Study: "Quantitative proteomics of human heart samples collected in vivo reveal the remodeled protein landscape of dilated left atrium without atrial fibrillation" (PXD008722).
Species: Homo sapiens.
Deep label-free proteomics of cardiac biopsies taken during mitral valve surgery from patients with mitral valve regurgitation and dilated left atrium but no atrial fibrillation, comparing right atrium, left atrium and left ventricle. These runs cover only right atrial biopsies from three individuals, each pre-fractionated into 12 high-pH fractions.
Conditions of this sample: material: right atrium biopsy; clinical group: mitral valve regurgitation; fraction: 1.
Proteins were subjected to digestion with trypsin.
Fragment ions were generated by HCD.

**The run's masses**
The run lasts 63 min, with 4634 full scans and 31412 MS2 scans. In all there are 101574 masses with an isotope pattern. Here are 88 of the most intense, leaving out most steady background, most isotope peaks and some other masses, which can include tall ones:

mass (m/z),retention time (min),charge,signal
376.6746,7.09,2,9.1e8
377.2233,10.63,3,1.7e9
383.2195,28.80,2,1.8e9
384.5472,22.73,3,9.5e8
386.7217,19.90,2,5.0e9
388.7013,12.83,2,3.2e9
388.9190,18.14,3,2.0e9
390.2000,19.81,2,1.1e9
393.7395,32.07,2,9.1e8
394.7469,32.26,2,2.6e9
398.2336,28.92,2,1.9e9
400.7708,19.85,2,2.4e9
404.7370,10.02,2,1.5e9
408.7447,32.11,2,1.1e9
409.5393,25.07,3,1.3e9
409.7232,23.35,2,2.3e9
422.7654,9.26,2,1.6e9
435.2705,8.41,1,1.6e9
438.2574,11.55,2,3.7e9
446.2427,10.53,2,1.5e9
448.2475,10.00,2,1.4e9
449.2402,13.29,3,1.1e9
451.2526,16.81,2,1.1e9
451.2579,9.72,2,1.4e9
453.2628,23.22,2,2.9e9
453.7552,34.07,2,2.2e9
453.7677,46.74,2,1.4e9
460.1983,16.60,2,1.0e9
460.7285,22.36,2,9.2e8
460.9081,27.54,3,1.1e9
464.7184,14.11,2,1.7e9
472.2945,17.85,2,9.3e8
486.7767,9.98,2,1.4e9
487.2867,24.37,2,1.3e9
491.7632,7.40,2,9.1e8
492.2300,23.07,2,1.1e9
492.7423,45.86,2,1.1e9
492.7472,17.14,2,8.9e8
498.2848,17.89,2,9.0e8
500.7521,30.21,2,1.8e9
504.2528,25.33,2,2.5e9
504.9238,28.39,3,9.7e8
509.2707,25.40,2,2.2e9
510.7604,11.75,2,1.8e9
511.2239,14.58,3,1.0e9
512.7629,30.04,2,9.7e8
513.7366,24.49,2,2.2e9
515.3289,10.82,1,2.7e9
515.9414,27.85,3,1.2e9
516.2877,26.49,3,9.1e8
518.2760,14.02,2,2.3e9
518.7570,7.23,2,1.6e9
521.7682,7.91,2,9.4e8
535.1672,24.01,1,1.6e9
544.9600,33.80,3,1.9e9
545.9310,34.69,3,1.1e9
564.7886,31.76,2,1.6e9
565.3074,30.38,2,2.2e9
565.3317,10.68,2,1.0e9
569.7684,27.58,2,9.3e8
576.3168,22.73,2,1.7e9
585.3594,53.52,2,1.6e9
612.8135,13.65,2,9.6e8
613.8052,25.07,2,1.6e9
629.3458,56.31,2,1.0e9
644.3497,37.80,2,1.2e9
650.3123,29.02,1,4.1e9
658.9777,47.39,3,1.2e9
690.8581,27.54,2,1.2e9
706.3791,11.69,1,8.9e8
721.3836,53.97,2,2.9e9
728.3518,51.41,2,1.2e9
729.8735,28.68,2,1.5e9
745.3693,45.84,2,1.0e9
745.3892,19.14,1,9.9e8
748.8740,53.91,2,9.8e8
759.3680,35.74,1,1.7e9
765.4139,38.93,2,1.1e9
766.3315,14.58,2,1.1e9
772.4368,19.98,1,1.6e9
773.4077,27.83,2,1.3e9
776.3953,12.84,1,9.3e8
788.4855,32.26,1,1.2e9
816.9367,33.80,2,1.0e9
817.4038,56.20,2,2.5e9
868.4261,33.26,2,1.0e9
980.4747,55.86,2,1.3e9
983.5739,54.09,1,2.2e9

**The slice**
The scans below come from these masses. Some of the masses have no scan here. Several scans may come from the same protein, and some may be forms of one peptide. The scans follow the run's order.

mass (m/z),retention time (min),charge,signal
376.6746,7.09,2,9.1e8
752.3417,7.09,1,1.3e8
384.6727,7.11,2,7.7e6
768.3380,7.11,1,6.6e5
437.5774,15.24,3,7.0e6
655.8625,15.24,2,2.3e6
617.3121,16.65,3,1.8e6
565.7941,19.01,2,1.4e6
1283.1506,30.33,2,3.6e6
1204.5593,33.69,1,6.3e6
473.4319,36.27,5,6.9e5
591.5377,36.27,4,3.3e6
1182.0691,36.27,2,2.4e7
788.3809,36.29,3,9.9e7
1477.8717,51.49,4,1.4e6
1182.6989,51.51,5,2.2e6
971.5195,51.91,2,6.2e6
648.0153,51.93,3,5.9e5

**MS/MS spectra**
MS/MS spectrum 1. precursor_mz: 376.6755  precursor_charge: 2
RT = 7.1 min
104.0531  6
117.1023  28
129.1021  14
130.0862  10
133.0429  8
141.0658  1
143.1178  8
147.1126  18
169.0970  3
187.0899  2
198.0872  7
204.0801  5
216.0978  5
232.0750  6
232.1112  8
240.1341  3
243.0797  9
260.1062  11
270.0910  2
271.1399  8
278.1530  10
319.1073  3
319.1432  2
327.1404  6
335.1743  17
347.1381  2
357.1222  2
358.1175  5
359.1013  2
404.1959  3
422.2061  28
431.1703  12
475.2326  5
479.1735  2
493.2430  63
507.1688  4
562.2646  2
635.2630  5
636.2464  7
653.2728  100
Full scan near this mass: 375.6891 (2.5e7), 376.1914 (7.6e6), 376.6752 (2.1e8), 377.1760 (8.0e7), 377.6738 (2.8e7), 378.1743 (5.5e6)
First choice: VC(+57.02)ASGMK (confidence 99%)
Protein: Acetyl-CoA acetyltransferase, mitochondrial (ACAT1, P24752)
Fragment annotation:
| m/z | ion |
|---|---|
| 147.1126 | y1 |
| 278.1530 | y2 |
| 335.1743 | y3 |
| 422.2061 | y4 |
| 493.2430 | y5 |
| 653.2728 | y6 |
| 327.1404 | y6++ |
| 260.1062 | b2 |
| 129.1021 | y1-H2O |
| 130.0862 | y1-NH3 |
| 404.1959 | y4-H2O |
| 475.2326 | y5-H2O |
| 635.2630 | y6-H2O |
| 636.2464 | y6-NH3 |
| 232.1112 | a2 |
| 198.0872 | ASG-H2O internal |
| 204.0801 | C(+57.02)A-CO internal |
| 216.0978 | ASG internal |
| 232.0750 | C(+57.02)A internal |
| 319.1073 | C(+57.02)AS internal |
| 347.1381 | ASGM internal |
| 104.0531 | imm(M) |
| 133.0429 | imm(C(cam)) |

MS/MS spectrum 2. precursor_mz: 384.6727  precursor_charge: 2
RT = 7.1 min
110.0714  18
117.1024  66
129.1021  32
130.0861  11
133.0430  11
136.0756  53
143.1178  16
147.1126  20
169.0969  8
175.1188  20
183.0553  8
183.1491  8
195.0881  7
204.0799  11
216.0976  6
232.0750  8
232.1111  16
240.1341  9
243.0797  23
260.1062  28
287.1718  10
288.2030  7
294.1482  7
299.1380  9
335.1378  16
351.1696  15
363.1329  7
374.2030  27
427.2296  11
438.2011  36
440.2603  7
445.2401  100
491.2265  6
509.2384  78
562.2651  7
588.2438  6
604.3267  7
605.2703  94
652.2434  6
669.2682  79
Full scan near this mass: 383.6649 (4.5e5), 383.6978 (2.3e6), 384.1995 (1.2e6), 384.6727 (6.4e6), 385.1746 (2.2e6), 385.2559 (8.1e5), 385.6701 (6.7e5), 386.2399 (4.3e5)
Against scan 1, this peptide measures about 15.99 Da heavier. The peaks in common include that scan's b2 and y1. Moved by the same mass: scan 1's y2 to 294.1482, y3 to 351.1696, y4 to 438.2011, y5 to 509.2384, y6 to 669.2682.
First choice: VC(+57.02)ASGM(+15.99)K (confidence 99%)
Protein: Acetyl-CoA acetyltransferase, mitochondrial (ACAT1, P24752)
Fragment annotation:
| m/z | ion |
|---|---|
| 147.1126 | y1 |
| 294.1482 | y2 |
| 351.1696 | y3 |
| 438.2011 | y4 |
| 509.2384 | y5 |
| 669.2682 | y6 |
| 335.1378 | y6++ |
| 260.1062 | b2 |
| 129.1021 | y1-H2O |
| 130.0861 | y1-NH3 |
| 287.1718 | y3-CH4SO |
| 374.2030 | y4-CH4SO |
| 445.2401 | y5-CH4SO |
| 491.2265 | y5-H2O |
| 605.2703 | y6-CH4SO |
| 652.2434 | y6-NH3 |
| 232.1111 | a2 |
| 216.0976 | ASG internal |
| 363.1329 | ASGM(+15.99) internal |
| 133.0430 | imm(C(cam)) |

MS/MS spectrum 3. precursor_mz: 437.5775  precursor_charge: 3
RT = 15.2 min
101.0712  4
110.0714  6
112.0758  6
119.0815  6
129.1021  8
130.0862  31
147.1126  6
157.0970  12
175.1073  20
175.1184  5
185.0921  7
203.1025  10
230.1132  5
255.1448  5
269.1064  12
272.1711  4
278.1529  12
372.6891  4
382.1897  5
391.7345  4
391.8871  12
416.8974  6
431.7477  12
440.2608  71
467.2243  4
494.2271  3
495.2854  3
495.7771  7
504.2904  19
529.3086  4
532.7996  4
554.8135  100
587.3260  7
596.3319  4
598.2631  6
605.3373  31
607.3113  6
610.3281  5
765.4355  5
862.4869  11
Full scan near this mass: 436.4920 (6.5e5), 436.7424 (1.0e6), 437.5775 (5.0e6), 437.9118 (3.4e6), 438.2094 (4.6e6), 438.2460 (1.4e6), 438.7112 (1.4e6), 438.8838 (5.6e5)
First choice: TTTQPPRGSIPR (confidence 99%)
Protein: Protein FAM241B (FAM241B, Q96D05)
Fragment annotation:
| m/z | ion |
|---|---|
| 175.1184 | y1 |
| 272.1711 | y2 |
| 529.3086 | y5 |
| 391.7345 | y7++ |
| 440.2608 | y8++ |
| 504.2904 | y9++ |
| 554.8135 | y10++ |
| 605.3373 | y11++ |
| 203.1025 | b2 |
| 255.1448 | y2-NH3 |
| 765.4355 | y7-NH3 |
| 862.4869 | y8-NH3 |
| 431.7477 | y8-NH3++ |
| 495.2854 | y9-H2O++ |
| 495.7771 | y9-NH3++ |
| 596.3319 | y11-H2O++ |
| 185.0921 | b2-H2O |
| 175.1073 | a2 |
| 230.1132 | TQ internal |
| 101.0712 | imm(Q) |
Further peaks fit a co-eluting peptide: MHITDMK (2+, m/z 438.21): y1 147.1126, b2 269.1064, y2 278.1529, b3 382.1897, y4 494.2271, b5 598.2631, y5 607.3113

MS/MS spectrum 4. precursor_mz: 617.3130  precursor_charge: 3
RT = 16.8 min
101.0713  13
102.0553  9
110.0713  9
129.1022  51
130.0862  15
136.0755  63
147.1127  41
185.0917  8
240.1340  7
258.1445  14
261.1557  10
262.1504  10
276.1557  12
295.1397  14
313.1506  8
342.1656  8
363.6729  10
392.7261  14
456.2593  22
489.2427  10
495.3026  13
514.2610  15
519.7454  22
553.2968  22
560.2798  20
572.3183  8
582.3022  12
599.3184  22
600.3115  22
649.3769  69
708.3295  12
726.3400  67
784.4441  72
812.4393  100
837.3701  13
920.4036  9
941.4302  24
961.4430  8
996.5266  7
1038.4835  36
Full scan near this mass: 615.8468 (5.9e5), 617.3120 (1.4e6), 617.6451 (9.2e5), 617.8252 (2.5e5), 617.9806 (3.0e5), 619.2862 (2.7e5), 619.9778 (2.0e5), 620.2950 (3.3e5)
First choice: GIRPAPGYPSQPDHTEK (confidence 99%)
Protein: Methionine synthase (MTR, Q99707)
Fragment annotation:
| m/z | ion |
|---|---|
| 147.1127 | y1 |
| 276.1557 | y2 |
| 514.2610 | y4 |
| 726.3400 | y6 |
| 363.6729 | y6++ |
| 941.4302 | y8 |
| 1038.4835 | y9 |
| 519.7454 | y9++ |
| 495.3026 | b5 |
| 649.3769 | b7 |
| 812.4393 | b8 |
| 996.5266 | b10 |
| 129.1022 | y1-H2O |
| 130.0862 | y1-NH3 |
| 258.1445 | y2-H2O |
| 708.3295 | y6-H2O |
| 837.3701 | y7-NH3 |
| 784.4441 | a8 |
| 185.0917 | PS internal |
| 295.1397 | PSQ-H2O internal |
| 313.1506 | PSQ internal |
| 101.0713 | imm(Q) |
| 102.0553 | imm(E) |
| 110.0713 | imm(H) |
| 136.0755 | imm(Y) |

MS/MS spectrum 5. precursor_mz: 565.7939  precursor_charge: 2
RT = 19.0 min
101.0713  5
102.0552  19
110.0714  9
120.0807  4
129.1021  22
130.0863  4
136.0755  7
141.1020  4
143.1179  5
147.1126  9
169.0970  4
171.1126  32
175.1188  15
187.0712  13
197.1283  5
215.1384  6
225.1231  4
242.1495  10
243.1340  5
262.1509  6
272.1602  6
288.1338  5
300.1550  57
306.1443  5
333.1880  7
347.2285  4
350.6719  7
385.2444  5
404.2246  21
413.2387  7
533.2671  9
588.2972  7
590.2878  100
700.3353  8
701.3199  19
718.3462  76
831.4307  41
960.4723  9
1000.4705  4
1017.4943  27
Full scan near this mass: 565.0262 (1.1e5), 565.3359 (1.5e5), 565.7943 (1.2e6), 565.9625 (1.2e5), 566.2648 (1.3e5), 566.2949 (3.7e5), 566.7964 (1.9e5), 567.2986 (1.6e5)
First choice: LGELQGEAASR (confidence 99%)
Protein: Golgin subfamily A member 3 (GOLGA3, Q08378)
Fragment annotation:
| m/z | ion |
|---|---|
| 175.1188 | y1 |
| 262.1509 | y2 |
| 333.1880 | y3 |
| 404.2246 | y4 |
| 533.2671 | y5 |
| 590.2878 | y6 |
| 718.3462 | y7 |
| 831.4307 | y8 |
| 960.4723 | y9 |
| 1017.4943 | y10 |
| 171.1126 | b2 |
| 300.1550 | b3 |
| 413.2387 | b4 |
| 700.3353 | y7-H2O |
| 701.3199 | y7-NH3 |
| 350.6719 | y7-H2O++ |
| 1000.4705 | y10-NH3 |
| 143.1179 | a2 |
| 272.1602 | a3 |
| 385.2444 | a4 |
| 187.0712 | GE internal |
| 215.1384 | EL-CO internal |
| 225.1231 | EL-H2O internal |
| 242.1495 | LQ internal |
| 243.1340 | EL internal |
| 101.0713 | imm(Q) |
| 102.0552 | imm(E) |

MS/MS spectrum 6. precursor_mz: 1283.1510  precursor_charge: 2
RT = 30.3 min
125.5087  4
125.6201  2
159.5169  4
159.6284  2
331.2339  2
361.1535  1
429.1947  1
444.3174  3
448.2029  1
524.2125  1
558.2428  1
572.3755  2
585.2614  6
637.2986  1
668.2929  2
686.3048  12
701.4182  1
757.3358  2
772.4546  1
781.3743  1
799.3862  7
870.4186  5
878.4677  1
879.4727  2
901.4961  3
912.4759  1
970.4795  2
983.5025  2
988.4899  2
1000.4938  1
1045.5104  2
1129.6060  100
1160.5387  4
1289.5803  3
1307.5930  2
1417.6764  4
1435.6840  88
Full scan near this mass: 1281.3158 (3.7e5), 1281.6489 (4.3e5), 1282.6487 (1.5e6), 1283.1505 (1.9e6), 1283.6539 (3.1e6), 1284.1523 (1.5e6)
First choice: no peptide assigned

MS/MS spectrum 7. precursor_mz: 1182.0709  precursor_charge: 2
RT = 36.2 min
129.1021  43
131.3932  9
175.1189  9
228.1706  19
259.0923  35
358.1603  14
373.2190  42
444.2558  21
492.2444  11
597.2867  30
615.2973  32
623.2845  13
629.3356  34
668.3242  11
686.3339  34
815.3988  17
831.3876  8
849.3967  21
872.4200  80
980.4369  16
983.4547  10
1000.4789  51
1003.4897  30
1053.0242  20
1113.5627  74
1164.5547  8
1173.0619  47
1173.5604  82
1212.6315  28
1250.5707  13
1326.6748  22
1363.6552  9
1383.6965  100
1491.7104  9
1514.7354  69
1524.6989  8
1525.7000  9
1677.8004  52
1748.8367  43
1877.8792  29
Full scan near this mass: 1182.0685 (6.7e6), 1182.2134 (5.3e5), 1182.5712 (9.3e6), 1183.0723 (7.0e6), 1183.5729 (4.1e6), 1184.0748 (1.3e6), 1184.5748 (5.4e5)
First choice: EEVKEAYMGNVLQGGEGQAPTR (confidence 99%)
Protein: Acetyl-CoA acetyltransferase, mitochondrial (ACAT1, P24752)
Fragment annotation:
| m/z | ion |
|---|---|
| 175.1189 | y1 |
| 373.2190 | y3 |
| 444.2558 | y4 |
| 629.3356 | y6 |
| 815.3988 | y8 |
| 872.4200 | y9 |
| 1000.4789 | y10 |
| 1113.5627 | y11 |
| 1212.6315 | y12 |
| 1326.6748 | y13 |
| 1383.6965 | y14 |
| 1514.7354 | y15 |
| 1677.8004 | y16 |
| 1748.8367 | y17 |
| 1877.8792 | y18 |
| 1003.4897 | y19++ |
| 1053.0242 | y20++ |
| 259.0923 | b2 |
| 358.1603 | b3 |
| 615.2973 | b5 |
| 686.3339 | b6 |
| 849.3967 | b7 |
| 980.4369 | b8 |
| 1250.5707 | b11 |
| 1363.6552 | b12 |
| 1491.7104 | b13 |
| 983.4547 | y10-NH3 |
| 597.2867 | b5-H2O |
| 668.3242 | b6-H2O |
| 831.3876 | b7-H2O |
| 1173.0619 | precursor-H2O++ |
| 1173.5604 | precursor-NH3++ |
| 228.1706 | VK internal |
| 492.2444 | KEAY internal |

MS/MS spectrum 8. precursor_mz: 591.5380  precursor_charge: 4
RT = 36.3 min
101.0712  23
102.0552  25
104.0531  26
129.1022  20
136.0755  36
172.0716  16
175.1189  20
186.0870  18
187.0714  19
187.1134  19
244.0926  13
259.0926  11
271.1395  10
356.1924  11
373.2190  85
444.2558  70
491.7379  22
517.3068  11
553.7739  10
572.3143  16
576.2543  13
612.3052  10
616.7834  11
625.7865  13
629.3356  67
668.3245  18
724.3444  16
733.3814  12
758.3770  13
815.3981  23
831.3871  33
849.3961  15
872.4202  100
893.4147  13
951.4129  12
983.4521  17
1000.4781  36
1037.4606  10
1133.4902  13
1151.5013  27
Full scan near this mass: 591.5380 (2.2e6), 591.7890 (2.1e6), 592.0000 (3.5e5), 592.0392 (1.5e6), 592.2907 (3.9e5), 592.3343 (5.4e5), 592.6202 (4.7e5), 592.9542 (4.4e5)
The same neutral mass as scan 7, in a different charge state and at about the same time. Shared peaks include scan 7's b7, y1, y3, y4, y6, y8, y9 and y10.
First choice: EEVKEAYMGNVLQGGEGQAPTR (confidence 99%)
Protein: Acetyl-CoA acetyltransferase, mitochondrial (ACAT1, P24752)
Fragment annotation:
| m/z | ion |
|---|---|
| 175.1189 | y1 |
| 373.2190 | y3 |
| 187.1134 | y3++ |
| 444.2558 | y4 |
| 572.3143 | y5 |
| 629.3356 | y6 |
| 758.3770 | y7 |
| 815.3981 | y8 |
| 872.4202 | y9 |
| 1000.4781 | y10 |
| 259.0926 | b2 |
| 849.3961 | b7 |
| 1037.4606 | b9 |
| 1151.5013 | b10 |
| 576.2543 | b10++ |
| 625.7865 | b11++ |
| 356.1924 | y3-NH3 |
| 612.3052 | y6-NH3 |
| 983.4521 | y10-NH3 |
| 491.7379 | y10-H2O++ |
| 668.3245 | b6-H2O |
| 831.3871 | b7-H2O |
| 1133.4902 | b10-H2O |
| 616.7834 | b11-H2O++ |
| 102.0552 | a1 |
| 172.0716 | GN internal |
| 186.0870 | QG internal |
| 187.0714 | GE internal |
| 244.0926 | GGE internal |
| 271.1395 | GNV internal |
| 101.0712 | imm(Q) |
| 104.0531 | imm(M) |
| 136.0755 | imm(Y) |

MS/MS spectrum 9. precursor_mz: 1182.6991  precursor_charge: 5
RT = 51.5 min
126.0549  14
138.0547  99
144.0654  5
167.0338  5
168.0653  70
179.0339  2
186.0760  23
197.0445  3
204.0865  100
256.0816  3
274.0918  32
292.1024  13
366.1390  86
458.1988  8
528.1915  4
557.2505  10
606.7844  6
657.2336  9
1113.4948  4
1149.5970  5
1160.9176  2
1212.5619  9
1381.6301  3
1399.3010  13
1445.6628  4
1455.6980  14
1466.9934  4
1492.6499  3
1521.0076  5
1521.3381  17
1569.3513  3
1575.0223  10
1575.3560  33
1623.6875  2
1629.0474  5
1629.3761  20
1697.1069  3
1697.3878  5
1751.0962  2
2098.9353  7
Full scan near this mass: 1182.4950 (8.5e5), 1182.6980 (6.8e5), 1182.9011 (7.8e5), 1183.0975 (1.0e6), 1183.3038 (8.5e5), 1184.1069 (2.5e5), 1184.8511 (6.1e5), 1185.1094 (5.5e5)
First choice: not identified

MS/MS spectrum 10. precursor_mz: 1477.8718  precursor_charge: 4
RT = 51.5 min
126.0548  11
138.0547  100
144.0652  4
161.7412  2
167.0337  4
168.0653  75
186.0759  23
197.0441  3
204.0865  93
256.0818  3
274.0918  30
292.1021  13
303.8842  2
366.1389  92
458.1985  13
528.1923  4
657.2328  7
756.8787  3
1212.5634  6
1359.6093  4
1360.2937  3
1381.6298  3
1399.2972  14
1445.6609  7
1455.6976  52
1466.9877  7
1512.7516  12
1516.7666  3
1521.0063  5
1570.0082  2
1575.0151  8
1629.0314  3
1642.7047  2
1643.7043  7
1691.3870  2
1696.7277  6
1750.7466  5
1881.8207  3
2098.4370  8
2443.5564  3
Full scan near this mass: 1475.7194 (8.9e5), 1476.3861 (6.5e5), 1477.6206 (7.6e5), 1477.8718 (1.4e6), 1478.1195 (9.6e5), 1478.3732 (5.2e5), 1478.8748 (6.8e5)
First choice: not identified

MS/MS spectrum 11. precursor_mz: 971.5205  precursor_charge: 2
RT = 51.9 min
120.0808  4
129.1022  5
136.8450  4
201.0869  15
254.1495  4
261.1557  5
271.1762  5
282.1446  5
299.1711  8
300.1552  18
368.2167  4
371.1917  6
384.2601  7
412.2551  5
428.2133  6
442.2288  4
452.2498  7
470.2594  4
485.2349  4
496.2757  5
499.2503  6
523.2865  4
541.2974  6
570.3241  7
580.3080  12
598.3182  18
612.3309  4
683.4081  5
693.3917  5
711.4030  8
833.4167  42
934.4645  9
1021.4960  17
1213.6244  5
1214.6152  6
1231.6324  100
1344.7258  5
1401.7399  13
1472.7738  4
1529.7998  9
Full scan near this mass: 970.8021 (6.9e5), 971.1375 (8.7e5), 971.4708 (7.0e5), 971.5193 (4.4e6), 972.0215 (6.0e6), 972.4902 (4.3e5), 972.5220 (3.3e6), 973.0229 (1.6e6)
First choice: Q(+0.98)AVLGAGLPISTPC(+57.02)TTINK (confidence 99%)
Protein: Acetyl-CoA acetyltransferase, mitochondrial (ACAT1, P24752)
Fragment annotation:
| m/z | ion |
|---|---|
| 261.1557 | y2 |
| 833.4167 | y7 |
| 934.4645 | y8 |
| 1021.4960 | y9 |
| 1231.6324 | y11 |
| 1344.7258 | y12 |
| 1401.7399 | y13 |
| 1472.7738 | y14 |
| 1529.7998 | y15 |
| 201.0869 | b2 |
| 300.1552 | b3 |
| 470.2594 | b5 |
| 541.2974 | b6 |
| 598.3182 | b7 |
| 711.4030 | b8 |
| 129.1022 | y1-H2O |
| 1213.6244 | y11-H2O |
| 1214.6152 | y11-NH3 |
| 282.1446 | b3-H2O |
| 452.2498 | b5-H2O |
| 523.2865 | b6-H2O |
| 580.3080 | b7-H2O |
| 693.3917 | b8-H2O |
| 570.3241 | a7 |
| 683.4081 | a8 |
| 299.1711 | LGAG internal |
| 496.2757 | PISTP internal |

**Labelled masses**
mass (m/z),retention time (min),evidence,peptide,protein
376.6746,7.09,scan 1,VC(+57.02)ASGMK,ACAT1
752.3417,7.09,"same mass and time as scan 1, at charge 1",VC(+57.02)ASGMK,ACAT1
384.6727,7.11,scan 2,VC(+57.02)ASGM(+15.99)K,ACAT1
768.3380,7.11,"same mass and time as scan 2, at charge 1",VC(+57.02)ASGM(+15.99)K,ACAT1
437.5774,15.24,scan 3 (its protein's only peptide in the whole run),TTTQPPRGSIPR,FAM241B (rests on one peptide)
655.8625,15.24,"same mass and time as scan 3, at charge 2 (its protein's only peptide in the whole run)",TTTQPPRGSIPR,FAM241B (rests on one peptide)
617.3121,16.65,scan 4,GIRPAPGYPSQPDHTEK,MTR
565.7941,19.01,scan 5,LGELQGEAASR,GOLGA3
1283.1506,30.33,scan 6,unknown,-
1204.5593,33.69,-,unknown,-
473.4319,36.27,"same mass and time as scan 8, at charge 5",EEVKEAYMGNVLQGGEGQAPTR,ACAT1
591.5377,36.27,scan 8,EEVKEAYMGNVLQGGEGQAPTR,ACAT1
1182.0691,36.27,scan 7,EEVKEAYMGNVLQGGEGQAPTR,ACAT1
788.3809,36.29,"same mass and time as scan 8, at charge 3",EEVKEAYMGNVLQGGEGQAPTR,ACAT1
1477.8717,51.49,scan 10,unknown,-
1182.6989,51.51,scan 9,unknown,-
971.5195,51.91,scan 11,Q(+0.98)AVLGAGLPISTPC(+57.02)TTINK,ACAT1
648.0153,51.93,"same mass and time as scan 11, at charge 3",Q(+0.98)AVLGAGLPISTPC(+57.02)TTINK,ACAT1

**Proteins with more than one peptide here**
- Scans 1, 2, 7, 8 and 11: 3 peptides of Acetyl-CoA acetyltransferase, mitochondrial (ACAT1, P24752). These scans cover residues 84-131 of its 427 residues.